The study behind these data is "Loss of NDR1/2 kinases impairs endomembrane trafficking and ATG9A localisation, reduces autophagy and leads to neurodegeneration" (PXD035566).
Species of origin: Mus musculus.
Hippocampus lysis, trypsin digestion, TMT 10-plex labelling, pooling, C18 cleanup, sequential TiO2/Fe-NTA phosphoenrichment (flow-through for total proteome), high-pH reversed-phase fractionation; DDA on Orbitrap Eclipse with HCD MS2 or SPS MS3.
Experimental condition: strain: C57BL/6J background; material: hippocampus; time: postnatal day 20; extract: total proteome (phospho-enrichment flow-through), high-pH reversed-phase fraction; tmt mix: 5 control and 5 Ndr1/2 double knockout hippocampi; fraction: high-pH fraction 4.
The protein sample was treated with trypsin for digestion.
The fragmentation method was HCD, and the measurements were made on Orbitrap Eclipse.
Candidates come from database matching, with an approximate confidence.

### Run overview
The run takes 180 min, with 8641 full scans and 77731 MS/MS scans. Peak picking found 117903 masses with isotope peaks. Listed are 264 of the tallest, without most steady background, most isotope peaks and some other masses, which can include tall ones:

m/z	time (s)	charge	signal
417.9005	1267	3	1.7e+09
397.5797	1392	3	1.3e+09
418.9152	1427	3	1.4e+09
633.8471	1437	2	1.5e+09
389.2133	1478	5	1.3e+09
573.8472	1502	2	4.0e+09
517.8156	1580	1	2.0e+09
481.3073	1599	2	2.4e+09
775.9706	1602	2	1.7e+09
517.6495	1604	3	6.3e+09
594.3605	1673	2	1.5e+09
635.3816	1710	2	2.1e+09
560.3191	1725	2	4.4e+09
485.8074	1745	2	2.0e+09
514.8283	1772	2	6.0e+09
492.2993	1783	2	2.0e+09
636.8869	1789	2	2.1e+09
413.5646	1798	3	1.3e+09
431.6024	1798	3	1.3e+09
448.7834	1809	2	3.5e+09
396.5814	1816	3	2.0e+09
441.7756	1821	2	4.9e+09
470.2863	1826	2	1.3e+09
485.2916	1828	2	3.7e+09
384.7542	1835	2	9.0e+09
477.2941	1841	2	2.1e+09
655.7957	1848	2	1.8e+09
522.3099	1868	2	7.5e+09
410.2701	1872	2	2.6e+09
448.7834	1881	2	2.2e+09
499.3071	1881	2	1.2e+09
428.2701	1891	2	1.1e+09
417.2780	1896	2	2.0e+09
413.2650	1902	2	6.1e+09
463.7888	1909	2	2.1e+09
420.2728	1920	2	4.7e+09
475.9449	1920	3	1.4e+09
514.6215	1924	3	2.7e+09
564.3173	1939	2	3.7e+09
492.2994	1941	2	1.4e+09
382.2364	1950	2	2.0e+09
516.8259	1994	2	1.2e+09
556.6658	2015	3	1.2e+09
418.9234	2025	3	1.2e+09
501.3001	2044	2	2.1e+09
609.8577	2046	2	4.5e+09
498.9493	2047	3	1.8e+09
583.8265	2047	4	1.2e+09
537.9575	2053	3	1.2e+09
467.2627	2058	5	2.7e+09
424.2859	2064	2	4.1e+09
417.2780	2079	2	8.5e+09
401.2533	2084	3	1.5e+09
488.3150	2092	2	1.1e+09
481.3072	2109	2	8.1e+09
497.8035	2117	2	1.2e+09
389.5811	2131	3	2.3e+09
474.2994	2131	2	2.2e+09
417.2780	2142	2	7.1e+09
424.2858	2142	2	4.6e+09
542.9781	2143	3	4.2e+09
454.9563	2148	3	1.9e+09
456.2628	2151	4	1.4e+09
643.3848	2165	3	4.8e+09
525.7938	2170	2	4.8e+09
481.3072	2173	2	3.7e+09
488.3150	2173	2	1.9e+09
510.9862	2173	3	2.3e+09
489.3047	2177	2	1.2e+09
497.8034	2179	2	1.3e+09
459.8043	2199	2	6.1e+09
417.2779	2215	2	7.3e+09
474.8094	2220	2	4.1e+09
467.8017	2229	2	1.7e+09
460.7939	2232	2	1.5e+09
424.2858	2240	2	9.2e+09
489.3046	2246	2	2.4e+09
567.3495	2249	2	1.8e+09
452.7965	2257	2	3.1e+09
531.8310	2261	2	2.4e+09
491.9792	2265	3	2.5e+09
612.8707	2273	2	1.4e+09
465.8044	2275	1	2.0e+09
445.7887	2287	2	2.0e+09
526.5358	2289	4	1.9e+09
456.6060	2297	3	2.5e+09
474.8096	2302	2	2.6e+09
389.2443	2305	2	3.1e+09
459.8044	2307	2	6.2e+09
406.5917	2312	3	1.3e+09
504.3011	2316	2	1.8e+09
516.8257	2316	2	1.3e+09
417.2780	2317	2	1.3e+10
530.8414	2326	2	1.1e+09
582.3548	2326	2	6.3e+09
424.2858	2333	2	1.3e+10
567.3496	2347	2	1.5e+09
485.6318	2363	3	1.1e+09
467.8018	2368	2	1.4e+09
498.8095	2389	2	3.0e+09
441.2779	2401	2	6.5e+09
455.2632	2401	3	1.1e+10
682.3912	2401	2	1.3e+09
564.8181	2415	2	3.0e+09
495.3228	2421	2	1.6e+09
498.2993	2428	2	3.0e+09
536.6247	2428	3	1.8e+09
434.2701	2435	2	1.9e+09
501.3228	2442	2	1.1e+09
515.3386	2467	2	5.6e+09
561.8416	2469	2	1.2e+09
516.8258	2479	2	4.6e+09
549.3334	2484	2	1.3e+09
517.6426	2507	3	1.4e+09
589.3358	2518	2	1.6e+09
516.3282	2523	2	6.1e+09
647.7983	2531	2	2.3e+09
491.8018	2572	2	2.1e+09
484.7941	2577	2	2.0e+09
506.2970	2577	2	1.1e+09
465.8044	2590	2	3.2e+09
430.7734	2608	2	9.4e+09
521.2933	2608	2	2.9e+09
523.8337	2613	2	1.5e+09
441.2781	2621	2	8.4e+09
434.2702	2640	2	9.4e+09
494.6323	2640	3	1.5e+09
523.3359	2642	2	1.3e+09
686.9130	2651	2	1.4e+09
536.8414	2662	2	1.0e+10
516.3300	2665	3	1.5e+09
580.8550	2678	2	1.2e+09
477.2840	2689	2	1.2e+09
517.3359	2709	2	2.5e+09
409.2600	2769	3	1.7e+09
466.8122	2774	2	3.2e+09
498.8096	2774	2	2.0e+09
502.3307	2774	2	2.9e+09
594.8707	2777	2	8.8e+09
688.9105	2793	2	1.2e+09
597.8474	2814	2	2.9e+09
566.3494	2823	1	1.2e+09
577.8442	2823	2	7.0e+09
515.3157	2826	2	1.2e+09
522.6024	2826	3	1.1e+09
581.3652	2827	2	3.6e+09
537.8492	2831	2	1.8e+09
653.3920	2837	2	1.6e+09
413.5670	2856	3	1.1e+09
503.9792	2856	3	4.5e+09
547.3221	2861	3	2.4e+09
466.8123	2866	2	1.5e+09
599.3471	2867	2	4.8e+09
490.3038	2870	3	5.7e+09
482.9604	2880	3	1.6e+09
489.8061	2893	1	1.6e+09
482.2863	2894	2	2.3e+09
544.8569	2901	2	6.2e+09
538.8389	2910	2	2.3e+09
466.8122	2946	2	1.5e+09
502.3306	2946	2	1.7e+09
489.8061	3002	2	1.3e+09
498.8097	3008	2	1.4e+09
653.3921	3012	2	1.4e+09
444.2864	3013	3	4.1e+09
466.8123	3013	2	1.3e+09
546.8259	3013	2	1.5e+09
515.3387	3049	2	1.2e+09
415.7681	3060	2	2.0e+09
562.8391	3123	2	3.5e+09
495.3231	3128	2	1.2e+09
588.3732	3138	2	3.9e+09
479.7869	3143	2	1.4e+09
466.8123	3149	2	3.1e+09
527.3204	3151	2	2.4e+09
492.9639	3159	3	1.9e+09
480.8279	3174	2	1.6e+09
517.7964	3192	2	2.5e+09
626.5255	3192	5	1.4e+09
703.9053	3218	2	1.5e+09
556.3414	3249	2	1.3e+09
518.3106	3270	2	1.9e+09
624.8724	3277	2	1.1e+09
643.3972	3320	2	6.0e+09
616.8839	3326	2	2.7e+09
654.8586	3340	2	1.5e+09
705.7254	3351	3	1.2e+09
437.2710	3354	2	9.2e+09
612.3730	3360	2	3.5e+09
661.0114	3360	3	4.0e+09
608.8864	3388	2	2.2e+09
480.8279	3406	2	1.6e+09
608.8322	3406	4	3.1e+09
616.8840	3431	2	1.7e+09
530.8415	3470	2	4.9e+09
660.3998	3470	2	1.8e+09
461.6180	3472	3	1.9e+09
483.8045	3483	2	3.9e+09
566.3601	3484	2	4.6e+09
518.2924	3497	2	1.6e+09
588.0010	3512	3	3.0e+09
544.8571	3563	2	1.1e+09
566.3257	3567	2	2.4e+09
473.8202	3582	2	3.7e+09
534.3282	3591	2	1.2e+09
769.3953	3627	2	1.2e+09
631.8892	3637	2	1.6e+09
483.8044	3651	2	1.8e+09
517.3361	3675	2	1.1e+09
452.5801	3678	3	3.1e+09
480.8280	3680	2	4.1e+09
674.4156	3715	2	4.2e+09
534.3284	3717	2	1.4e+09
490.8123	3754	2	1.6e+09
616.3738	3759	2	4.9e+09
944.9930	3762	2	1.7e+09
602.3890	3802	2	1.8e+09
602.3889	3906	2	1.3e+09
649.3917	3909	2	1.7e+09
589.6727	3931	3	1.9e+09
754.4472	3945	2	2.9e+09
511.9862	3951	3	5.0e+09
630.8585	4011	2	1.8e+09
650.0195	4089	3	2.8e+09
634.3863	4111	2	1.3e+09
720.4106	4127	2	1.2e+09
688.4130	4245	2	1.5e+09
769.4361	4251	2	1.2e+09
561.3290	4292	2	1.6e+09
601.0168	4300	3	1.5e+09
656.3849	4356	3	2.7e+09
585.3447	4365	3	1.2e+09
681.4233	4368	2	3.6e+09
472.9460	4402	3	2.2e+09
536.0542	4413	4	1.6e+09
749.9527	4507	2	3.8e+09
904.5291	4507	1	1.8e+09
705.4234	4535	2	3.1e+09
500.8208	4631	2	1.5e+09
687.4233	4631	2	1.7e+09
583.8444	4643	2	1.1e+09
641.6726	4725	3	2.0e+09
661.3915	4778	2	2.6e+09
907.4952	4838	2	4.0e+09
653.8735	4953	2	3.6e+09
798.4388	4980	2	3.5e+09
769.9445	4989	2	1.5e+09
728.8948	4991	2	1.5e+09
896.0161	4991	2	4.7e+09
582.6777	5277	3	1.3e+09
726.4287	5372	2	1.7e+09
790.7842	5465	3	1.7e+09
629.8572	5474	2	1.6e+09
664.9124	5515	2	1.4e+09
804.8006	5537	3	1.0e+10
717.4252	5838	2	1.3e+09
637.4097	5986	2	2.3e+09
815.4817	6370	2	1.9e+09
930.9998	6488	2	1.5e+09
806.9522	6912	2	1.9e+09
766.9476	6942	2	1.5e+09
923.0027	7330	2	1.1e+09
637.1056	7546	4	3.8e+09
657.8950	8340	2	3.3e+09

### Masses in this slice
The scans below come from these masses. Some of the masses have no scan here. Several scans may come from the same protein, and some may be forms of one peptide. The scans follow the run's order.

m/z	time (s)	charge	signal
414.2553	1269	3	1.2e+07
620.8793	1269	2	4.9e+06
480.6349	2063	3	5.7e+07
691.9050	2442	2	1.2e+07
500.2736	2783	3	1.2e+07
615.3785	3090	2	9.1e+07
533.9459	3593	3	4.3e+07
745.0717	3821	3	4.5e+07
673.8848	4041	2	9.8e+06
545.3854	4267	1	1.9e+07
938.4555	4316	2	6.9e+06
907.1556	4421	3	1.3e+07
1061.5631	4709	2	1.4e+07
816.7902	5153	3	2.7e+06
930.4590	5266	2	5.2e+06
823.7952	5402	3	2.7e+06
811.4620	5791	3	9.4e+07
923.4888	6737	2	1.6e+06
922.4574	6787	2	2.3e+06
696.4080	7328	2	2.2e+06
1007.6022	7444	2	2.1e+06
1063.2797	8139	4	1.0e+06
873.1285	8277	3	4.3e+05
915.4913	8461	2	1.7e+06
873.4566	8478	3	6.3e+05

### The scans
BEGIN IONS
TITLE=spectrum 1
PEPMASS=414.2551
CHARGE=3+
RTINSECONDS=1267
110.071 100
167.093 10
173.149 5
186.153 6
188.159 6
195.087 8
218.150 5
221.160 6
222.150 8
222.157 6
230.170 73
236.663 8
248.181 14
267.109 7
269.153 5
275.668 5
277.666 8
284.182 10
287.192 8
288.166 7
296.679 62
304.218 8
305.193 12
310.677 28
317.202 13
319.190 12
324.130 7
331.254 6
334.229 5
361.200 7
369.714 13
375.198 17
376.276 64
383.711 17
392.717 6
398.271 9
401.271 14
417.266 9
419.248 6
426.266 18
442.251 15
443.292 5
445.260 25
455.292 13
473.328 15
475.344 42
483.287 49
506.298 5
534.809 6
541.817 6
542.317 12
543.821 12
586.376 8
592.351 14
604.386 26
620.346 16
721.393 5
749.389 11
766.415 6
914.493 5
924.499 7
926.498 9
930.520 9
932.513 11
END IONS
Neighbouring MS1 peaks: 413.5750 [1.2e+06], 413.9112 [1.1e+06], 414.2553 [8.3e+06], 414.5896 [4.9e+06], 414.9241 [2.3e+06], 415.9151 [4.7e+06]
Sequence: [TMT6plex]-GRGHEVK[TMT6plex] (confident)
Source protein: Epimerase family protein SDR39U1 (Sdr39u1, Q5M8N4)
Interpreted peaks: 376.276 [y1], 475.344 [y2], 604.386 [y3], 287.192 [b1], 443.292 [b2], 222.150 [b2^2], 319.190 [b4^2], 766.415 [b5], 383.711 [b5^2], 586.376 [y3-H2O], 426.266 [b2-NH3], 483.287 [b3-NH3], 620.346 [b4-NH3], 310.677 [b4-NH3^2], 749.389 [b5-NH3], 375.198 [b5-NH3^2], 167.093 [GH-CO internal], 195.087 [GH internal], 267.109 [HE internal], 324.130 [GHE internal], 110.071 [imm. H], 230.170 [whole tag]

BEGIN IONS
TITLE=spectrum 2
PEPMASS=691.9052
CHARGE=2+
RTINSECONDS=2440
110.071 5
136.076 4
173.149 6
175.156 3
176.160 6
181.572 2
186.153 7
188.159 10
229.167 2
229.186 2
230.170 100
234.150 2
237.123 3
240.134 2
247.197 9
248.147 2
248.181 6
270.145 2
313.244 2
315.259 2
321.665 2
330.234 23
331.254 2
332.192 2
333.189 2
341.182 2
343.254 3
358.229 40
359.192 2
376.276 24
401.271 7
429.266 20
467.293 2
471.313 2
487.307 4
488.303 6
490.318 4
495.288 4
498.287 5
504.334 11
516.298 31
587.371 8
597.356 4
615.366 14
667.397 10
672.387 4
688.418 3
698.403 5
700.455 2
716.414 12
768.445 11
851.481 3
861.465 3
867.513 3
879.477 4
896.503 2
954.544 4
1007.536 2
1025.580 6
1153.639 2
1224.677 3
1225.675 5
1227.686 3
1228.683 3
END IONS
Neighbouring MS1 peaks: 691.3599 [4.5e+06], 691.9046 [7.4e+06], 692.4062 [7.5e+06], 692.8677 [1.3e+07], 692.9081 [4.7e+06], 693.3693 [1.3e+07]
Sequence: [TMT6plex]-QASVTYQK[TMT6plex] (confident)
Source protein: Syndecan-3 (Sdc3, Q64519)
Interpreted peaks: 376.276 [y1], 504.334 [y2], 667.397 [y3], 768.445 [y4], 867.513 [y5], 954.544 [y6], 1025.580 [y7], 358.229 [b1], 429.266 [b2], 516.298 [b3], 615.366 [b4], 716.414 [b5], 879.477 [b6], 1007.536 [b7], 487.307 [y2-NH3], 498.287 [b3-H2O], 597.356 [b4-H2O], 698.403 [b5-H2O], 861.465 [b6-H2O], 330.234 [a1], 401.271 [a2], 488.303 [a3], 587.371 [a4], 688.418 [a5], 851.481 [a6], 359.192 [ASVT internal], 136.076 [imm. Y], 230.170 [whole tag]

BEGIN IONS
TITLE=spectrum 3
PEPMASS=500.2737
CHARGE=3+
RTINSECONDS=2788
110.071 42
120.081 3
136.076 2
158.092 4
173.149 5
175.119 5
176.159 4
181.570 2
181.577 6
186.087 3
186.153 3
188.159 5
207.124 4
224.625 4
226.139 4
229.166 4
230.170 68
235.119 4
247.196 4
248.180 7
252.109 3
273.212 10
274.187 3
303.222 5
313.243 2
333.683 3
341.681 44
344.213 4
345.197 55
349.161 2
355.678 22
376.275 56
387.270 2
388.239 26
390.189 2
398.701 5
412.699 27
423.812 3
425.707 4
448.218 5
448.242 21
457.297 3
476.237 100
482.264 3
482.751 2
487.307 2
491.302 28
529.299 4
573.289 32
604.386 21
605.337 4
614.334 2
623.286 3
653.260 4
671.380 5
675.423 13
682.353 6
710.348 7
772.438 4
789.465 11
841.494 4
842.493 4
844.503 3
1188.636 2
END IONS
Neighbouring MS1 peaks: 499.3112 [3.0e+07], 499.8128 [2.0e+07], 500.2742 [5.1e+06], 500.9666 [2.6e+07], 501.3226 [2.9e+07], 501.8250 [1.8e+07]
Sequence: [TMT6plex]-DMPHNALDK[TMT6plex] (confident)
Source protein: Protein-tyrosine kinase 2-beta (Ptk2b, Q9QVP9)
Interpreted peaks: 376.275 [y1], 491.302 [y2], 604.386 [y3], 675.423 [y4], 789.465 [y5], 345.197 [b1], 476.237 [b2], 573.289 [b3], 710.348 [b4], 355.678 [b4^2], 412.699 [b5^2], 448.218 [b6^2], 772.438 [y5-NH3], 448.242 [a2], 682.353 [a4], 158.092 [NA-CO internal], 186.087 [NA internal], 207.124 [PH-CO internal], 235.119 [PH internal], 252.109 [HN internal], 349.161 [PHN internal], 110.071 [imm. H], 230.170 [whole tag]

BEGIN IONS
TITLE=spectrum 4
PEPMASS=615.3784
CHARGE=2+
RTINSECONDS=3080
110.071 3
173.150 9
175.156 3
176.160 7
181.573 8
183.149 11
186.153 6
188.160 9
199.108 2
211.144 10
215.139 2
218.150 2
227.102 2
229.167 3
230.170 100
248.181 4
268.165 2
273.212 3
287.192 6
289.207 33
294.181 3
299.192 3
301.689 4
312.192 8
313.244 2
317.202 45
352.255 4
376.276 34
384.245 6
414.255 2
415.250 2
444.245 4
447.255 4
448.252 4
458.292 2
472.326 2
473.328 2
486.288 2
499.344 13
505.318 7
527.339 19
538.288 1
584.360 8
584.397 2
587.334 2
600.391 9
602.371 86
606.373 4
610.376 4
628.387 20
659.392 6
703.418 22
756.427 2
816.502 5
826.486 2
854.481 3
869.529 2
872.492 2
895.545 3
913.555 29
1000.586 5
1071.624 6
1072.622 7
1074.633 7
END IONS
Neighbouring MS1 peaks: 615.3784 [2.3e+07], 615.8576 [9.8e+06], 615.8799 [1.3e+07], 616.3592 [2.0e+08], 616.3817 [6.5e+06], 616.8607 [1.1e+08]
Sequence: [TMT6plex]-SPLTPEK[TMT6plex] (confident)
Source protein: Protein-tyrosine kinase 2-beta (Ptk2b, Q9QVP9) (or a close relative)
Interpreted peaks: 376.276 [y1], 505.318 [y2], 602.371 [y3], 703.418 [y4], 816.502 [y5], 913.555 [y6], 317.202 [b1], 414.255 [b2], 527.339 [b3], 628.387 [b4], 854.481 [b6], 584.360 [y3-H2O], 895.545 [y6-H2O], 610.376 [b4-H2O], 289.207 [a1], 499.344 [a3], 600.391 [a4], 826.486 [a6], 606.373 [p-H2O^2], 183.149 [PL-CO internal], 199.108 [TP internal], 211.144 [PL internal], 215.139 [LT internal], 227.102 [PE internal], 294.181 [PLT-H2O internal], 312.192 [PLT internal], 538.288 [PLTPE internal], 230.170 [whole tag]

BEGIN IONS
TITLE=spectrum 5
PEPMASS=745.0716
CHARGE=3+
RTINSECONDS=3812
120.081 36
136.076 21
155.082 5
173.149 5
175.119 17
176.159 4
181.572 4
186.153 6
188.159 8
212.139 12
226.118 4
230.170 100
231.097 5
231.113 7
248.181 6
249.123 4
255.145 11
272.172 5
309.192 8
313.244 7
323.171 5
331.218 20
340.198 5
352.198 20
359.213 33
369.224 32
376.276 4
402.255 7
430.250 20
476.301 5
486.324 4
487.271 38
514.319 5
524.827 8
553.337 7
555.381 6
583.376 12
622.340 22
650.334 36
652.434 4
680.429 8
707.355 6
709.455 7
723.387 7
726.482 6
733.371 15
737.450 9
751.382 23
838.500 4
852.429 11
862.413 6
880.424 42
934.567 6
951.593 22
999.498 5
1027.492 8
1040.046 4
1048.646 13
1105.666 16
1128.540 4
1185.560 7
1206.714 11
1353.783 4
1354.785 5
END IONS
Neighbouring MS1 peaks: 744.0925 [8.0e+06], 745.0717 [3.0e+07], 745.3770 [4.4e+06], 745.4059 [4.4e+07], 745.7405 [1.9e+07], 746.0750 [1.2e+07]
Sequence: [TMT6plex]-EAGYTEFTGPPQK[TMT6plex]PPR (confident)
Source protein: Protein-tyrosine kinase 2-beta (Ptk2b, Q9QVP9)
Interpreted peaks: 175.119 [y1], 272.172 [y2], 369.224 [y3], 726.482 [y4], 951.593 [y6], 476.301 [y6^2], 1048.646 [y7], 524.827 [y7^2], 1105.666 [y8], 553.337 [y8^2], 1206.714 [y9], 1353.783 [y10], 359.213 [b1], 430.250 [b2], 487.271 [b3], 650.334 [b4], 751.382 [b5], 880.424 [b6], 1027.492 [b7], 1128.540 [b8], 1185.560 [b9], 255.145 [y2-NH3], 352.198 [y3-NH3], 709.455 [y4-NH3], 934.567 [y6-NH3], 733.371 [b5-H2O], 862.413 [b6-H2O], 331.218 [a1], 402.255 [a2], 622.340 [a4], 723.387 [a5], 852.429 [a6], 999.498 [a7], 155.082 [GP internal], 226.118 [PQ internal], 231.097 [TE internal], 231.113 [FT-H2O internal], 249.123 [FT internal], 323.171 [PPQ internal], 486.324 [QK[TMT6plex] internal], 583.376 [PQK[TMT6plex] internal], 680.429 [PPQK[TMT6plex] internal], 120.081 [imm. F], 136.076 [imm. Y], 230.170 [whole tag], 1354.785 [y10+i]

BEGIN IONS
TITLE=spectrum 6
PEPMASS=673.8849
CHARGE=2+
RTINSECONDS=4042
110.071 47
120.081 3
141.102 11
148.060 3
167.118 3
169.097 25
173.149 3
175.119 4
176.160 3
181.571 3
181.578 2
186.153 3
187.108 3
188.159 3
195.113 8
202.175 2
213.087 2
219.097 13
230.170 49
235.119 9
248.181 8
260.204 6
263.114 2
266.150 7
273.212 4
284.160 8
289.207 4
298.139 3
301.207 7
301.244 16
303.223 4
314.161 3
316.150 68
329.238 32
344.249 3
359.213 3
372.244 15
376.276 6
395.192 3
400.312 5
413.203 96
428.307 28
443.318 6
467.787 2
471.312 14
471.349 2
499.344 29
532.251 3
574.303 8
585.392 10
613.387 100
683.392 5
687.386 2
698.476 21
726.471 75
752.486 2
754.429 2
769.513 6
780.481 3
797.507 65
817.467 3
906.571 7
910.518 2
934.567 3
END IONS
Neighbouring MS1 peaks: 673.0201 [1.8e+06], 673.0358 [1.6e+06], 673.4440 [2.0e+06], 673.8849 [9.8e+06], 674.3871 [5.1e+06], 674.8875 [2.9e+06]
Sequence: [TMT6plex]-VVANLAHPPAE (confident)
Source protein: Protein-tyrosine kinase 2-beta (Ptk2b, Q9QVP9)
Interpreted peaks: 148.060 [y1], 219.097 [y2], 316.150 [y3], 413.203 [y4], 329.238 [b1], 428.307 [b2], 499.344 [b3], 613.387 [b4], 726.471 [b5], 797.507 [b6], 934.567 [b7], 467.787 [b7^2], 298.139 [y3-H2O], 395.192 [y4-H2O], 532.251 [y5-H2O], 780.481 [b6-NH3], 301.244 [a1], 400.312 [a2], 471.349 [a3], 585.392 [a4], 698.476 [a5], 769.513 [a6], 906.571 [a7], 141.102 [PA-CO internal], 167.118 [PP-CO internal], 169.097 [PA internal], 195.113 [PP internal], 235.119 [HP internal], 266.150 [PPA internal], 110.071 [imm. H], 230.170 [whole tag]

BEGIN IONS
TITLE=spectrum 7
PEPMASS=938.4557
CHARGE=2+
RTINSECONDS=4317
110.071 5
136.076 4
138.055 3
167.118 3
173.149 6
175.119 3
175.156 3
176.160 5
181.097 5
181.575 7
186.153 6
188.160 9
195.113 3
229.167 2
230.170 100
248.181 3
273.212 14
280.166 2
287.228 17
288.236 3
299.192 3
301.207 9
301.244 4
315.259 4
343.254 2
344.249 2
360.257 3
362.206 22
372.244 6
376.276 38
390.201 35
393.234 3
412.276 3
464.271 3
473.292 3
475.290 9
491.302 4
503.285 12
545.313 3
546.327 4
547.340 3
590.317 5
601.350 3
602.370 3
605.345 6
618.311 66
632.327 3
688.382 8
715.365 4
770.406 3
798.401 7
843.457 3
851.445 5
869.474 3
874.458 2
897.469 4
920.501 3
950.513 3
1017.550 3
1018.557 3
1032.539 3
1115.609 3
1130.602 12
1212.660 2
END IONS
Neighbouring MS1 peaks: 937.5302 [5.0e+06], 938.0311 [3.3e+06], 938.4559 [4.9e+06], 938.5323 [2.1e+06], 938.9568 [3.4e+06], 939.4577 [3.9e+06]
Sequence: [TMT6plex]-C[Carbamidomethyl]LDPM[Oxidation]VYM[Oxidation]NDK[TMT6plex] (confident)
Source protein: Protein-tyrosine kinase 2-beta (Ptk2b, Q9QVP9)
Interpreted peaks: 376.276 [y1], 491.302 [y2], 605.345 [y3], 390.201 [b1], 503.285 [b2], 618.311 [b3], 715.365 [b4], 473.292 [y2-H2O], 688.382 [y4-CH4SO], 851.445 [y5-CH4SO], 950.513 [y6-CH4SO], 798.401 [b5-CH4SO], 897.469 [b6-CH4SO], 362.206 [a1], 475.290 [a2], 590.317 [a3], 136.076 [imm. Y], 230.170 [whole tag]

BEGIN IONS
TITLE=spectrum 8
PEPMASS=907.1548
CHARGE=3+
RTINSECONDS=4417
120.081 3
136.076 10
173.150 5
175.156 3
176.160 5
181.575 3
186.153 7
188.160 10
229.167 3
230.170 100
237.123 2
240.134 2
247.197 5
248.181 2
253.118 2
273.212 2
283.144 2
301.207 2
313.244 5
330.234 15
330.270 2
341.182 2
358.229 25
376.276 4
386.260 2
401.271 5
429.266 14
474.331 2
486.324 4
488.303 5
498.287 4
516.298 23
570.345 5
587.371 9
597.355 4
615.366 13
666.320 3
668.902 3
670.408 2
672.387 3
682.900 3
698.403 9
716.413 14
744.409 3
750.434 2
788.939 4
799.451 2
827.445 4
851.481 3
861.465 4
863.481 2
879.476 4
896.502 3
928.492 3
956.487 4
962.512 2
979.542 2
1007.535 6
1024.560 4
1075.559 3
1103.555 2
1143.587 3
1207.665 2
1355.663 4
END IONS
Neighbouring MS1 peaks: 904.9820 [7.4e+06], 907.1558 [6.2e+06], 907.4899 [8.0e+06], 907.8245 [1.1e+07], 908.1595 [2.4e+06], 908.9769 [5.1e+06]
Relative to scan 2, this peptide measures about 1336.65 Da heavier. Recurring here: scan 2's b1, b2, b3, b4, b5, b6 and b7.
Sequence: [TMT6plex]-QASVTYQK[TMT6plex]PDK[TMT6plex]QEEFYA (confident)
Source protein: Syndecan-3 (Sdc3, Q64519)
Interpreted peaks: 253.118 [y2], 1143.587 [y7], 1355.663 [y9], 358.229 [b1], 429.266 [b2], 516.298 [b3], 615.366 [b4], 716.413 [b5], 879.476 [b6], 1007.535 [b7], 682.900 [b8^2], 788.939 [b10^2], 498.287 [b3-H2O], 597.355 [b4-H2O], 698.403 [b5-H2O], 861.465 [b6-H2O], 330.234 [a1], 401.271 [a2], 488.303 [a3], 587.371 [a4], 851.481 [a6], 979.542 [a7], 486.324 [QK[TMT6plex] internal], 570.345 [K[TMT6plex]PD internal], 744.409 [K[TMT6plex]QEE internal], 750.434 [TYQK[TMT6plex] internal], 827.445 [PDK[TMT6plex]QE internal], 956.487 [PDK[TMT6plex]QEE internal], 120.081 [imm. F], 136.076 [imm. Y], 230.170 [whole tag]

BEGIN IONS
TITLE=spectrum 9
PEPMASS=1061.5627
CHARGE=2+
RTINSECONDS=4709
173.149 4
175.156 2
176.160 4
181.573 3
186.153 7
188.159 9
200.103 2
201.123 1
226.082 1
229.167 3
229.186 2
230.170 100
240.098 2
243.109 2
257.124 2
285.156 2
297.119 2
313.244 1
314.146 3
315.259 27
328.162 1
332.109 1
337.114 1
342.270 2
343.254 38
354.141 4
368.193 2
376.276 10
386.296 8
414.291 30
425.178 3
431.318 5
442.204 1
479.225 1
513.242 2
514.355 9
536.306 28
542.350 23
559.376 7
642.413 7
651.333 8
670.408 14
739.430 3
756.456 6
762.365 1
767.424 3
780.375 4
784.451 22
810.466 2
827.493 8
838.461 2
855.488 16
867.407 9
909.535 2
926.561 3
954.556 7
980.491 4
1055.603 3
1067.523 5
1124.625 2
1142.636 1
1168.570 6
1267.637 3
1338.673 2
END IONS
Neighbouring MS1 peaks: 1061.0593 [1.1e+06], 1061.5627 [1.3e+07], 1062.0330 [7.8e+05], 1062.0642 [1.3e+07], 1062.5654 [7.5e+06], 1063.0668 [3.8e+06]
Sequence: [TMT6plex]-LAQQNAVTSLSEDC[Carbamidomethyl]K[TMT6plex] (confident)
Source protein: Protein-tyrosine kinase 2-beta (Ptk2b, Q9QVP9)
Interpreted peaks: 376.276 [y1], 536.306 [y2], 651.333 [y3], 780.375 [y4], 867.407 [y5], 980.491 [y6], 1067.523 [y7], 1168.570 [y8], 1267.637 [y9], 1338.673 [y10], 343.254 [b1], 414.291 [b2], 542.350 [b3], 670.408 [b4], 784.451 [b5], 855.488 [b6], 954.556 [b7], 1055.603 [b8], 1142.636 [b9], 762.365 [y4-H2O], 767.424 [b5-NH3], 838.461 [b6-NH3], 1124.625 [b9-H2O], 315.259 [a1], 386.296 [a2], 514.355 [a3], 642.413 [a4], 756.456 [a5], 827.493 [a6], 926.561 [a7], 200.103 [AQ internal], 201.123 [VT internal], 243.109 [QN internal], 257.124 [QQ internal], 285.156 [NAV internal], 314.146 [QNA internal], 328.162 [AQQ internal], 332.109 [SED internal], 442.204 [AQQN internal], 230.170 [whole tag]

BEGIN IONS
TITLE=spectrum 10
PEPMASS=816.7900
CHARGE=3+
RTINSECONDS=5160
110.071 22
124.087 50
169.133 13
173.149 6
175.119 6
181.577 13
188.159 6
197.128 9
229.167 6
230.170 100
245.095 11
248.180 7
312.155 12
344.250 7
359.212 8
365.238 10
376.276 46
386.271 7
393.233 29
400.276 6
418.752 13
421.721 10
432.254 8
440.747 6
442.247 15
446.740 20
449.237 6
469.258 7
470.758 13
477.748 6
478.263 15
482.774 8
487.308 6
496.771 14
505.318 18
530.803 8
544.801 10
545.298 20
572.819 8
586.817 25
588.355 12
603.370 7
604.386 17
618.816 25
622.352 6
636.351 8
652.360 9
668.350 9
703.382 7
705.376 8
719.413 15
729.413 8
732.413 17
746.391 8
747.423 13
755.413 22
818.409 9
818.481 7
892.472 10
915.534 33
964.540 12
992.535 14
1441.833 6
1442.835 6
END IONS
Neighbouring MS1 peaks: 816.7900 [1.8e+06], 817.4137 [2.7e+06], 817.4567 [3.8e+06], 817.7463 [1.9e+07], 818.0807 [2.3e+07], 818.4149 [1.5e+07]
Sequence: [TMT6plex]-RPEGPPEPM[Oxidation]VVVPVDVEK[TMT6plex] (confident)
Source protein: Protein-tyrosine kinase 2-beta (Ptk2b, Q9QVP9)
Interpreted peaks: 376.276 [y1], 505.318 [y2], 604.386 [y3], 719.413 [y4], 818.481 [y5], 915.534 [y6], 386.271 [b1], 432.254 [b6^2], 992.535 [b7], 496.771 [b7^2], 545.298 [b8^2], 618.816 [b9^2], 668.350 [b10^2], 487.308 [y2-H2O], 652.360 [b4-NH3], 964.540 [a7], 312.155 [PVD internal], 230.170 [whole tag]

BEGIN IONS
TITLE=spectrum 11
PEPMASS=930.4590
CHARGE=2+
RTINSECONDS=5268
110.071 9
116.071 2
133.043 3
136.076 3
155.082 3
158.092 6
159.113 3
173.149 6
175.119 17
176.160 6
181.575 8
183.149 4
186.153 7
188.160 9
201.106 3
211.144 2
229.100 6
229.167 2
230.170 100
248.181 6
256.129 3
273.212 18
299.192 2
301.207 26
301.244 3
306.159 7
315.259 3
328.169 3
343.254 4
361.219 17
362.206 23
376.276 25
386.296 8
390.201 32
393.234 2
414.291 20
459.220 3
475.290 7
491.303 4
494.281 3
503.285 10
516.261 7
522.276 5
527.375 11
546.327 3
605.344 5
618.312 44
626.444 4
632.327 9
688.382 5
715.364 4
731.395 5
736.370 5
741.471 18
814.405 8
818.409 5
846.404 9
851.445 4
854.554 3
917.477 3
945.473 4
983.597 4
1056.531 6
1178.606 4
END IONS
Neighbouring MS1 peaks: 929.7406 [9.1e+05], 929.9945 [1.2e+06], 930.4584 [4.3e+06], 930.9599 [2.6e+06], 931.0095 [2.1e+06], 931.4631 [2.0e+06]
Compared with scan 7, this peptide measures about 15.99 Da lighter. The peaks in common include that scan's b1, b2, b3, b4, y1, y2 and y3.
Sequence: [TMT6plex]-C[Carbamidomethyl]LDPMVYM[Oxidation]NDK[TMT6plex] (confident)
Source protein: Protein-tyrosine kinase 2-beta (Ptk2b, Q9QVP9)
Interpreted peaks: 376.276 [y1], 491.303 [y2], 605.344 [y3], 390.201 [b1], 503.285 [b2], 618.312 [b3], 715.364 [b4], 846.404 [b5], 945.473 [b6], 688.382 [y4-CH4SO], 851.445 [y5-CH4SO], 1178.606 [y8-CH4SO], 362.206 [a1], 475.290 [a2], 818.409 [a5], 917.477 [a6], 328.169 [PMV internal], 133.043 [imm. C(cam)], 136.076 [imm. Y], 230.170 [whole tag]

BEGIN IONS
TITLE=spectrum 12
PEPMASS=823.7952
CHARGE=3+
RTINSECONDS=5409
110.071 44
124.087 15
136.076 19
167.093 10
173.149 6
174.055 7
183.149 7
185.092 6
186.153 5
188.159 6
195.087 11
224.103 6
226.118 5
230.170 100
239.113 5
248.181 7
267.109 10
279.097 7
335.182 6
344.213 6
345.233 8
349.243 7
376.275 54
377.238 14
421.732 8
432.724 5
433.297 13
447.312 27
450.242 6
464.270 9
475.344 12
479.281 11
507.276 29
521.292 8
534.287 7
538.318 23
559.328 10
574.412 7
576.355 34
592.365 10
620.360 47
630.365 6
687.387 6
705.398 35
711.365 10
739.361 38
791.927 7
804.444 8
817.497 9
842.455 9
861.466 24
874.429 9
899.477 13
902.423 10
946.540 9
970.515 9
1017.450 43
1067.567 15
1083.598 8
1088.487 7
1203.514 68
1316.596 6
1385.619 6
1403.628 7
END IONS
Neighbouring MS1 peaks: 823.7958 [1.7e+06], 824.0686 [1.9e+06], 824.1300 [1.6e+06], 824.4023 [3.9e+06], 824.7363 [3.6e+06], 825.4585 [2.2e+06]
Sequence: [TMT6plex]-GGYIPSGPITTIHENEVVK[TMT6plex] (confident)
Source protein: Protein WWC2 (Wwc2, Q6NXJ0)
Interpreted peaks: 376.275 [y1], 475.344 [y2], 574.412 [y3], 817.497 [y5], 946.540 [y6], 1083.598 [y7], 344.213 [b2], 507.276 [b3], 620.360 [b4], 804.444 [b6], 861.466 [b7], 479.281 [a3], 592.365 [a4], 110.071 [imm. H], 136.076 [imm. Y], 230.170 [whole tag]

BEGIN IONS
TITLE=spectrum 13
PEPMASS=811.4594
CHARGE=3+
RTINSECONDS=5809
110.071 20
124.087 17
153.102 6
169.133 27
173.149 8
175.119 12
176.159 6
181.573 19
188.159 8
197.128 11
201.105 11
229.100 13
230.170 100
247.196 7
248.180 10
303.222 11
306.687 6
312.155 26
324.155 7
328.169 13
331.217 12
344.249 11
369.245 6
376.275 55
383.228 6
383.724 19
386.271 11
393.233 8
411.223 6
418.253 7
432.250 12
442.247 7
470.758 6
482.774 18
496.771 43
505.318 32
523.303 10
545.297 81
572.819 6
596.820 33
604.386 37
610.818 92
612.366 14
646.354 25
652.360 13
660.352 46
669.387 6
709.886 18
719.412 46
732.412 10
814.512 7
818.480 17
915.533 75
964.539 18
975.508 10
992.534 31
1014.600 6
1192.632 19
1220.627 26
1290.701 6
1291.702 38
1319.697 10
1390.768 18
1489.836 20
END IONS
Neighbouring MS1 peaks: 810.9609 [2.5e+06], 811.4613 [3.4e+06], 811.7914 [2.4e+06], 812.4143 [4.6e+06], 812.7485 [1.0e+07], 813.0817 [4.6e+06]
Against scan 10, this peptide measures about 15.99 Da lighter. Recurring here: that scan's b7^2, b8^2, y1, y2, y3, y4, y5 and y6. Shifted by that mass, divided by the ion's charge: scan 10's b9^2 to 610.818, b10^2 to 660.352.
Sequence: [TMT6plex]-RPEGPPEPMVVVPVDVEK[TMT6plex] (confident)
Source protein: Protein-tyrosine kinase 2-beta (Ptk2b, Q9QVP9)
Interpreted peaks: 376.275 [y1], 505.318 [y2], 604.386 [y3], 719.412 [y4], 818.480 [y5], 915.533 [y6], 1014.600 [y7], 386.271 [b1], 612.366 [b3], 306.687 [b3^2], 669.387 [b4], 383.724 [b5^2], 432.250 [b6^2], 992.534 [b7], 496.771 [b7^2], 545.297 [b8^2], 1220.627 [b9], 610.818 [b9^2], 1319.697 [b10], 660.352 [b10^2], 709.886 [b11^2], 652.360 [b4-NH3], 964.539 [a7], 1192.632 [a9], 1291.702 [a10], 169.133 [VP-CO internal], 197.128 [VP internal], 201.105 [PM-CO internal], 229.100 [PM internal], 312.155 [PVD internal], 324.155 [PPE internal], 328.169 [PMV internal], 411.223 [VPVD internal], 230.170 [whole tag]

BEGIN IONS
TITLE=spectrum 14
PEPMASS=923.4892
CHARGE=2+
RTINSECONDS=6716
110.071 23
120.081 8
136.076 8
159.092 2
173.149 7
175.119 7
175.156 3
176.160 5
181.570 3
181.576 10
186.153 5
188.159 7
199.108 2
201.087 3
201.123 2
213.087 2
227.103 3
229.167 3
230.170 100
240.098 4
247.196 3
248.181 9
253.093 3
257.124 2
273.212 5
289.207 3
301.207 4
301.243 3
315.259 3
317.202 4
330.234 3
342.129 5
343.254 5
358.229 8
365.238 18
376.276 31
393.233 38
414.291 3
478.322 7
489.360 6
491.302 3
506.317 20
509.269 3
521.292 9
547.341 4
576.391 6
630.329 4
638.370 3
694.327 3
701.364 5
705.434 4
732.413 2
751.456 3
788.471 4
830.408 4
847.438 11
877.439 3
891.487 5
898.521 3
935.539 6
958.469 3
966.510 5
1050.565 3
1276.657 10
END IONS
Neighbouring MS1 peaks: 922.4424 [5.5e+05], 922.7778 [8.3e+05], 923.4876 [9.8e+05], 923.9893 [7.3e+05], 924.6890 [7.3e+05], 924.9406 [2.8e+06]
Sequence: [TMT6plex]-YLPEDFM[Oxidation]ESLK[TMT6plex] (confident)
Source protein: Protein-tyrosine kinase 2-beta (Ptk2b, Q9QVP9)
Interpreted peaks: 376.276 [y1], 489.360 [y2], 576.391 [y3], 705.434 [y4], 393.233 [b1], 506.317 [b2], 732.413 [b4], 847.438 [b5], 788.471 [y5-CH4SO], 935.539 [y6-CH4SO], 1050.565 [y7-CH4SO], 1276.657 [y9-CH4SO], 365.238 [a1], 478.322 [a2], 891.487 [p-CH4SO^2], 342.129 [PED internal], 120.081 [imm. F], 136.076 [imm. Y], 230.170 [whole tag]

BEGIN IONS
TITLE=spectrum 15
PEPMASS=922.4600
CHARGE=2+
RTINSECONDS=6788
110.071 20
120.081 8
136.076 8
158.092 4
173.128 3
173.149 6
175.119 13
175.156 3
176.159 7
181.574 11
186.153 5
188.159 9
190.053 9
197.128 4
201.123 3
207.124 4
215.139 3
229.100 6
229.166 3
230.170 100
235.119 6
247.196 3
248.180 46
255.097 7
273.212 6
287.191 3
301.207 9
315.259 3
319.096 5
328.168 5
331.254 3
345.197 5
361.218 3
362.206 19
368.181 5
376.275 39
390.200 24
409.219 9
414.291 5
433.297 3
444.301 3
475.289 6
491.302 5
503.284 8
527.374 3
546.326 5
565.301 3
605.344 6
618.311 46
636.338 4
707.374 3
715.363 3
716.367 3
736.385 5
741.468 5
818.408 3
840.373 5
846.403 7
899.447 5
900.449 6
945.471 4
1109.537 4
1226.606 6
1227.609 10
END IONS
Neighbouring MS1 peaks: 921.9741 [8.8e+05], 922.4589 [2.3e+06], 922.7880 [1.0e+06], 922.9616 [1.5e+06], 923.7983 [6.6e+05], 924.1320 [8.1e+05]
Relative to scan 11, the neutral mass is about 16.00 Da lighter. The peaks in common include that scan's b2, b3, b4, b5, b6, y1, y2 and y3.
Sequence: [TMT6plex]-C[Carbamidomethyl]LDPMVYMNDK[TMT6plex] (confident)
Source protein: Protein-tyrosine kinase 2-beta (Ptk2b, Q9QVP9)
Interpreted peaks: 376.275 [y1], 491.302 [y2], 605.344 [y3], 736.385 [y4], 899.447 [y5], 1226.606 [y8], 390.200 [b1], 503.284 [b2], 618.311 [b3], 715.363 [b4], 846.403 [b5], 945.471 [b6], 362.206 [a1], 475.289 [a2], 818.408 [a5], 328.168 [PMV internal], 136.076 [imm. Y], 230.170 [whole tag]

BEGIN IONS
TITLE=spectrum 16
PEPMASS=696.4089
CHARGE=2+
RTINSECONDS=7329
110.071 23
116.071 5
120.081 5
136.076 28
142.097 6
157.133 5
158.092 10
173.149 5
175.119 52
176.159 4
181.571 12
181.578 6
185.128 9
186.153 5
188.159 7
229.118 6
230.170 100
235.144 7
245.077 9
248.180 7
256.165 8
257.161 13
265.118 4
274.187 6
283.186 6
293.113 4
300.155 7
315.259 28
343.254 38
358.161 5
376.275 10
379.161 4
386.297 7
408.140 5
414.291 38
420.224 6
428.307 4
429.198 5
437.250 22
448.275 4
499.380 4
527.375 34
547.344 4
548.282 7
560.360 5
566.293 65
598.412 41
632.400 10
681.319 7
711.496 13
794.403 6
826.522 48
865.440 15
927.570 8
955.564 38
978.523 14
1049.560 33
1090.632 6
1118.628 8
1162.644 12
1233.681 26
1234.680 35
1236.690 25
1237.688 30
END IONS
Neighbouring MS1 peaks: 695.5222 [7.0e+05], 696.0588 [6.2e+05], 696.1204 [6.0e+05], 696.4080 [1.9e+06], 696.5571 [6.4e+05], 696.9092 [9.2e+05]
Sequence: [TMT6plex]-LALALDEYVR (confident)
Source protein: Protein WWC2 (Wwc2, Q6NXJ0)
Interpreted peaks: 175.119 [y1], 274.187 [y2], 437.250 [y3], 566.293 [y4], 681.319 [y5], 794.403 [y6], 865.440 [y7], 978.523 [y8], 1049.560 [y9], 343.254 [b1], 414.291 [b2], 527.375 [b3], 598.412 [b4], 711.496 [b5], 826.522 [b6], 955.564 [b7], 1118.628 [b8], 158.092 [y1-NH3], 257.161 [y2-NH3], 420.224 [y3-NH3], 548.282 [y4-H2O], 315.259 [a1], 386.297 [a2], 499.380 [a3], 927.570 [a7], 1090.632 [a8], 157.133 [AL-CO internal], 185.128 [AL internal], 229.118 [LD internal], 245.077 [DE internal], 256.165 [ALA internal], 265.118 [EY-CO internal], 293.113 [EY internal], 300.155 [ALD internal], 358.161 [LDE internal], 408.140 [DEY internal], 429.198 [ALDE internal], 136.076 [imm. Y], 230.170 [whole tag]

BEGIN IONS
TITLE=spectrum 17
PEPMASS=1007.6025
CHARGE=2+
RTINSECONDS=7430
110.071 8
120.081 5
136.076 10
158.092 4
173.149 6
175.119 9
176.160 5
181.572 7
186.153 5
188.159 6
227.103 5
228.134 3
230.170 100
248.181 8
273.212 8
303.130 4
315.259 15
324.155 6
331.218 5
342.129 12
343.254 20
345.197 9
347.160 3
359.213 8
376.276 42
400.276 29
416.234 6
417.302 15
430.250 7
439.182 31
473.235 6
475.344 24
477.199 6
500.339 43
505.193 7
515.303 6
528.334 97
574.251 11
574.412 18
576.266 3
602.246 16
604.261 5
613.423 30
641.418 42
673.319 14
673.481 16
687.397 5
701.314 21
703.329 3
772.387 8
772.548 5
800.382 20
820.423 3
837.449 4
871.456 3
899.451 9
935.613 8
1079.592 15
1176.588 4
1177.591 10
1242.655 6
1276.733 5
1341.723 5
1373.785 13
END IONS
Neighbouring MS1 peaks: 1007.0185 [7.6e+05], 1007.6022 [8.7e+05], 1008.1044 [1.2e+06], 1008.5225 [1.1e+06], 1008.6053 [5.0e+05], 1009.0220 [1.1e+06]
Sequence: [TMT6plex]-LGQLPPEDYVVVVK[TMT6plex] (confident)
Source protein: Protein-tyrosine kinase 2-beta (Ptk2b, Q9QVP9)
Interpreted peaks: 376.276 [y1], 475.344 [y2], 574.412 [y3], 673.481 [y4], 772.548 [y5], 935.613 [y6], 1276.733 [y9], 1373.785 [y10], 687.397 [y10^2], 343.254 [b1], 400.276 [b2], 528.334 [b3], 641.418 [b4], 1079.592 [b8], 1242.655 [b9], 1341.723 [b10], 315.259 [a1], 500.339 [a3], 613.423 [a4], 227.103 [PE internal], 324.155 [PPE internal], 342.129 [PED internal], 439.182 [PPED internal], 505.193 [PEDY internal], 602.246 [PPEDY internal], 604.261 [PEDYV internal], 701.314 [PPEDYV internal], 703.329 [PEDYVV internal], 136.076 [imm. Y], 230.170 [whole tag]

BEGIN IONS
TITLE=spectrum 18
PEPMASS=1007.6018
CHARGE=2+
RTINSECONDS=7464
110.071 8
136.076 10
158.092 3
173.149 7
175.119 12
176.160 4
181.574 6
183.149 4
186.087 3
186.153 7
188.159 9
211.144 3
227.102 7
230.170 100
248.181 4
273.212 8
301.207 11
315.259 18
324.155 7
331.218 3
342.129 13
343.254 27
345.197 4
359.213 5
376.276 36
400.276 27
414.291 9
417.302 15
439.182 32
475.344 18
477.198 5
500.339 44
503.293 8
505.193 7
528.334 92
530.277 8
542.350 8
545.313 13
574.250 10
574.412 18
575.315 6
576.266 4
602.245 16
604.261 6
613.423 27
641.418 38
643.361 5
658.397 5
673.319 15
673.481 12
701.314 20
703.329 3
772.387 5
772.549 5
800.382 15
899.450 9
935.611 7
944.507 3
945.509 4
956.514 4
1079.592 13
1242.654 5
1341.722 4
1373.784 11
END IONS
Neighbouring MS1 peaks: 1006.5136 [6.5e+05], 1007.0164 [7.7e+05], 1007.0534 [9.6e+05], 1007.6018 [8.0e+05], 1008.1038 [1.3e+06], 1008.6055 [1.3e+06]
The same precursor as scan 17. The peaks in common include scan 17's b10, y1, y2, y3, y4, y5, y6 and y10.
Sequence: [TMT6plex]-LGQLPPEDYVVVVK[TMT6plex] (confident)
Source protein: Protein-tyrosine kinase 2-beta (Ptk2b, Q9QVP9)
Interpreted peaks: 376.276 [y1], 475.344 [y2], 574.412 [y3], 673.481 [y4], 772.549 [y5], 935.611 [y6], 1373.784 [y10], 343.254 [b1], 400.276 [b2], 528.334 [b3], 641.418 [b4], 1079.592 [b8], 1242.654 [b9], 1341.722 [b10], 315.259 [a1], 500.339 [a3], 613.423 [a4], 158.092 [GQ-CO internal], 183.149 [LP-CO internal], 186.087 [GQ internal], 211.144 [LP internal], 227.102 [PE internal], 324.155 [PPE internal], 342.129 [PED internal], 439.182 [PPED internal], 505.193 [PEDY internal], 602.245 [PPEDY internal], 604.261 [PEDYV internal], 701.314 [PPEDYV internal], 703.329 [PEDYVV internal], 136.076 [imm. Y], 230.170 [whole tag]

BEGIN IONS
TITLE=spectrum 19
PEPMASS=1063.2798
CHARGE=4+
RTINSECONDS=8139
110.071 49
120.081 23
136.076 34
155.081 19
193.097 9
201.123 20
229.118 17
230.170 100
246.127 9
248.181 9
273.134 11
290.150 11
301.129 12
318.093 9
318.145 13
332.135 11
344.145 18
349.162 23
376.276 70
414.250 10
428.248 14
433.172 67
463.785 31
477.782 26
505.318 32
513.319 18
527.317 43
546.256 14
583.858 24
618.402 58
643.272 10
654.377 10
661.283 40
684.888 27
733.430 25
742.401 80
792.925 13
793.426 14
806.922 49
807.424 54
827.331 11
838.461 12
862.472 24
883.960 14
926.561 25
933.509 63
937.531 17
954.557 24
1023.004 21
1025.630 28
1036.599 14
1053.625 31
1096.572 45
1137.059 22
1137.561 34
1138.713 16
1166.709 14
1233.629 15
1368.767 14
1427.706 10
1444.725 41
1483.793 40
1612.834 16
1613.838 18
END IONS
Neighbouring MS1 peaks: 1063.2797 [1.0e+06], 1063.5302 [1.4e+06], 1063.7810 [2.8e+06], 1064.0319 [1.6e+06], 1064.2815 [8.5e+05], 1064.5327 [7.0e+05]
Sequence: [TMT6plex]-PTRSPSVVISDDEPGYDLDLFC[Carbamidomethyl]IPNHYAEDLEK[TMT6plex] (confident)
Source protein: Hypoxanthine-guanine phosphoribosyltransferase (Hprt1, P00493)
Interpreted peaks: 376.276 [y1], 505.318 [y2], 618.402 [y3], 733.430 [y4], 862.472 [y5], 933.509 [y6], 1096.572 [y7], 1233.629 [y8], 1444.725 [y10], 428.248 [b6^2], 954.557 [b7], 477.782 [b7^2], 1053.625 [b8], 527.317 [b8^2], 1166.709 [b9], 583.858 [b9^2], 1368.767 [b11], 684.888 [b11^2], 1483.793 [b12], 742.401 [b12^2], 1612.834 [b13], 806.922 [b13^2], 883.960 [b15^2], 1023.004 [b17^2], 1137.059 [b19^2], 1427.706 [y10-NH3], 654.377 [b4-NH3], 838.461 [b6-NH3], 937.531 [b7-NH3], 1036.599 [b8-NH3], 926.561 [a7], 1025.630 [a8], 1138.713 [a9], 155.081 [PG internal], 201.123 [IS internal], 229.118 [DL internal], 273.134 [HY-CO internal], 301.129 [HY internal], 318.093 [SDD internal], 318.145 [PGY internal], 344.145 [DLD internal], 349.162 [PNH internal], 433.172 [PGYD internal], 546.256 [PGYDL internal], 661.283 [PGYDLD internal], 110.071 [imm. H], 120.081 [imm. F], 136.076 [imm. Y], 230.170 [whole tag], 807.424 [b13^2+i], 1137.561 [b19^2+i], 1613.838 [b13+i]

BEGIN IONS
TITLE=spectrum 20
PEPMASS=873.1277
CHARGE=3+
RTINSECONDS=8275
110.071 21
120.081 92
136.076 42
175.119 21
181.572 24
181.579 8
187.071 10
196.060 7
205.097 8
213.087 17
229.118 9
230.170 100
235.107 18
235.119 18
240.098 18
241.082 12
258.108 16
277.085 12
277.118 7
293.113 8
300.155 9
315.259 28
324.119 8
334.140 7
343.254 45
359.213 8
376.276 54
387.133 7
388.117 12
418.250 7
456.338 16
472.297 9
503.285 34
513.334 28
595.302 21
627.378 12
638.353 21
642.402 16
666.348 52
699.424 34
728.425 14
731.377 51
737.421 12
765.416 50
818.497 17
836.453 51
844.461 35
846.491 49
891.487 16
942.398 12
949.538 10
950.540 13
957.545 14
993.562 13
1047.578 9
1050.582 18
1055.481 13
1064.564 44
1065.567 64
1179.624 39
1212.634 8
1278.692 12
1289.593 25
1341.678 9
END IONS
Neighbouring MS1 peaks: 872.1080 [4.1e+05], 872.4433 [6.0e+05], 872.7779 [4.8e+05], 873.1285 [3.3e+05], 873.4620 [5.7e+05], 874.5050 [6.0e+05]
Sequence: [TMT6plex]-ILGEGFFGEVYEGVYTNHK[TMT6plex] (confident)
Source protein: Protein-tyrosine kinase 2-beta (Ptk2b, Q9QVP9)
Interpreted peaks: 376.276 [y1], 513.334 [y2], 627.378 [y3], 728.425 [y4], 891.487 [y5], 1047.578 [y7], 343.254 [b1], 456.338 [b2], 642.402 [b4], 699.424 [b5], 846.491 [b6], 993.562 [b7], 1050.582 [b8], 1179.624 [b9], 1278.692 [b10], 315.259 [a1], 818.497 [a6], 300.155 [LGE internal], 334.140 [EGF internal], 110.071 [imm. H], 120.081 [imm. F], 136.076 [imm. Y], 230.170 [whole tag]

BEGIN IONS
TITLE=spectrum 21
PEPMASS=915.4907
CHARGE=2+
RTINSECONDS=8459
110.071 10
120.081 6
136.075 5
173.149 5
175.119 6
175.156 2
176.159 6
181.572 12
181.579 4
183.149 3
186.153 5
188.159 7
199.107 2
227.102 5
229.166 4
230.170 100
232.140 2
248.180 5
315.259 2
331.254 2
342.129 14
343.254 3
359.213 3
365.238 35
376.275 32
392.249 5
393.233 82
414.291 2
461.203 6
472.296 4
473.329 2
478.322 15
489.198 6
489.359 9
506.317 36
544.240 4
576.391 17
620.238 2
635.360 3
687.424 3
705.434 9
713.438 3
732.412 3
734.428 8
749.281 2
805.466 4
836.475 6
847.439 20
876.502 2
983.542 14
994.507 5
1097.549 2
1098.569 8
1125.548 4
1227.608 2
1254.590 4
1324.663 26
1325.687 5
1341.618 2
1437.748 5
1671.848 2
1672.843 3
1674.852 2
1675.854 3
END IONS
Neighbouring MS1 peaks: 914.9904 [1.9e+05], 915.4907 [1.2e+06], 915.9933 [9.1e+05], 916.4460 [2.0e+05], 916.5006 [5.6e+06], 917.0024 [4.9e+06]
Against scan 14, this peptide measures about 16.00 Da lighter. Recurring here: scan 14's b1, b2, b4, b5, y1, y2, y3 and y4.
Sequence: [TMT6plex]-YLPEDFMESLK[TMT6plex] (confident)
Source protein: Protein-tyrosine kinase 2-beta (Ptk2b, Q9QVP9)
Interpreted peaks: 376.275 [y1], 489.359 [y2], 576.391 [y3], 705.434 [y4], 836.475 [y5], 983.542 [y6], 1098.569 [y7], 1227.608 [y8], 1324.663 [y9], 1437.748 [y10], 393.233 [b1], 506.317 [b2], 732.412 [b4], 847.439 [b5], 994.507 [b6], 1125.548 [b7], 1254.590 [b8], 1341.618 [b9], 687.424 [y4-H2O], 365.238 [a1], 478.322 [a2], 1097.549 [a7], 199.107 [PE-CO internal], 227.102 [PE internal], 342.129 [PED internal], 461.203 [MESL internal], 489.198 [PEDF internal], 620.238 [PEDFM internal], 749.281 [PEDFME internal], 120.081 [imm. F], 136.075 [imm. Y], 230.170 [whole tag]

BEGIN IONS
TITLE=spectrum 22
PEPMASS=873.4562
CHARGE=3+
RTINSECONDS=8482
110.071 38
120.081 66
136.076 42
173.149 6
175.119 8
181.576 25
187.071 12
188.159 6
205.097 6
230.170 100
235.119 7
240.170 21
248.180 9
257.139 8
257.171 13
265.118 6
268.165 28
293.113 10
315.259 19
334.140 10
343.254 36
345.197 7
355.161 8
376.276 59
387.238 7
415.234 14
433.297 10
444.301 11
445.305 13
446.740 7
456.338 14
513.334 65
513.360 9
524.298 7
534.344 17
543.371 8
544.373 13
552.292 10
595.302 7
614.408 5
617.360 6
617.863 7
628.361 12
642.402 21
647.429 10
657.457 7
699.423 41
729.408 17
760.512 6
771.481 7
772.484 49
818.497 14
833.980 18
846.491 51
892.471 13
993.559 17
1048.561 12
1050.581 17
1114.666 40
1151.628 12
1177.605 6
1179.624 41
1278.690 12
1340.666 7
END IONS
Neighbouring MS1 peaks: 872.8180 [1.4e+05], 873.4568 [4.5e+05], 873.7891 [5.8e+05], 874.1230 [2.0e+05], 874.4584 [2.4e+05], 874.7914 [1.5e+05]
Relative to scan 20, this peptide measures about 0.99 Da heavier. Recurring here: that scan's b5, b6, b7, b8, b9, b10, y1 and y2. Shifted by that mass: that scan's y3 to 628.361, y4 to 729.408, y5 to 892.471, y7 to 1048.561.
Sequence: [TMT6plex]-ILGEGFFGEVYEGVYTN[Deamidated]HK[TMT6plex] (confident)
Source protein: Protein-tyrosine kinase 2-beta (Ptk2b, Q9QVP9)
Interpreted peaks: 376.276 [y1], 513.334 [y2], 257.171 [y2^2], 628.361 [y3], 729.408 [y4], 892.471 [y5], 446.740 [y5^2], 1048.561 [y7], 1177.605 [y8], 1340.666 [y9], 343.254 [b1], 456.338 [b2], 513.360 [b3], 642.402 [b4], 699.423 [b5], 846.491 [b6], 993.559 [b7], 1050.581 [b8], 1179.624 [b9], 1278.690 [b10], 315.259 [a1], 614.408 [a4], 818.497 [a6], 1151.628 [a9], 187.071 [GE internal], 205.097 [GF internal], 265.118 [YT internal], 293.113 [YE internal], 334.140 [EGF internal], 110.071 [imm. H], 120.081 [imm. F], 136.076 [imm. Y], 230.170 [whole tag]

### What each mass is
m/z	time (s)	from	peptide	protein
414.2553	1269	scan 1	[TMT6plex]-GRGHEVK[TMT6plex]	Sdr39u1
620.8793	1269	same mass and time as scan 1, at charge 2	[TMT6plex]-GRGHEVK[TMT6plex]	Sdr39u1
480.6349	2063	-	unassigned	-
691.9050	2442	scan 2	[TMT6plex]-QASVTYQK[TMT6plex]	Sdc3
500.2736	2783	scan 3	[TMT6plex]-DMPHNALDK[TMT6plex]	Ptk2b
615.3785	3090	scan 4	[TMT6plex]-SPLTPEK[TMT6plex]	Ptk2b (or a close relative)
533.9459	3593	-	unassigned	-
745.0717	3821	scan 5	[TMT6plex]-EAGYTEFTGPPQK[TMT6plex]PPR	Ptk2b
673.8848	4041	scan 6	[TMT6plex]-VVANLAHPPAE	Ptk2b
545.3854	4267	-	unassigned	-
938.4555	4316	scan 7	[TMT6plex]-C[Carbamidomethyl]LDPM[Oxidation]VYM[Oxidation]NDK[TMT6plex]	Ptk2b
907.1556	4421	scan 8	[TMT6plex]-QASVTYQK[TMT6plex]PDK[TMT6plex]QEEFYA	Sdc3
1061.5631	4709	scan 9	[TMT6plex]-LAQQNAVTSLSEDC[Carbamidomethyl]K[TMT6plex]	Ptk2b
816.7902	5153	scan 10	[TMT6plex]-RPEGPPEPM[Oxidation]VVVPVDVEK[TMT6plex]	Ptk2b
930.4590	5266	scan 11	[TMT6plex]-C[Carbamidomethyl]LDPMVYM[Oxidation]NDK[TMT6plex]	Ptk2b
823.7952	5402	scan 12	[TMT6plex]-GGYIPSGPITTIHENEVVK[TMT6plex]	Wwc2
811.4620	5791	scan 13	[TMT6plex]-RPEGPPEPMVVVPVDVEK[TMT6plex]	Ptk2b
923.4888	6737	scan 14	[TMT6plex]-YLPEDFM[Oxidation]ESLK[TMT6plex]	Ptk2b
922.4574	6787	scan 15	[TMT6plex]-C[Carbamidomethyl]LDPMVYMNDK[TMT6plex]	Ptk2b
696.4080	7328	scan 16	[TMT6plex]-LALALDEYVR	Wwc2
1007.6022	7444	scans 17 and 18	[TMT6plex]-LGQLPPEDYVVVVK[TMT6plex]	Ptk2b
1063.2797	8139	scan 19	[TMT6plex]-PTRSPSVVISDDEPGYDLDLFC[Carbamidomethyl]IPNHYAEDLEK[TMT6plex]	Hprt1
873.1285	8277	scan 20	[TMT6plex]-ILGEGFFGEVYEGVYTNHK[TMT6plex]	Ptk2b
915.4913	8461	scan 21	[TMT6plex]-YLPEDFMESLK[TMT6plex]	Ptk2b
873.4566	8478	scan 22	[TMT6plex]-ILGEGFFGEVYEGVYTN[Deamidated]HK[TMT6plex]	Ptk2b

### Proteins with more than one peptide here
- Scans 2 and 8: 2 peptides of Syndecan-3 (Sdc3, Q64519). These scans cover residues 426-442 of its 442 residues.
- Scans 3, 4, 5, 6, 7, 9, 10, 11, 13, 14, 15, 17, 18, 20, 21 and 22: 10 peptides of Protein-tyrosine kinase 2-beta (Ptk2b, Q9QVP9). These scans cover residues 18-35, 135-145, 189-197, 430-448, 828-861, 898-911, 959-973 and 999-1009 of its 1009 residues. 1 of the peptides could also come from a close relative.
- Scans 12 and 16: 2 peptides of Protein WWC2 (Wwc2, Q6NXJ0). These scans cover residues 125-134 and 494-512 of its 1187 residues.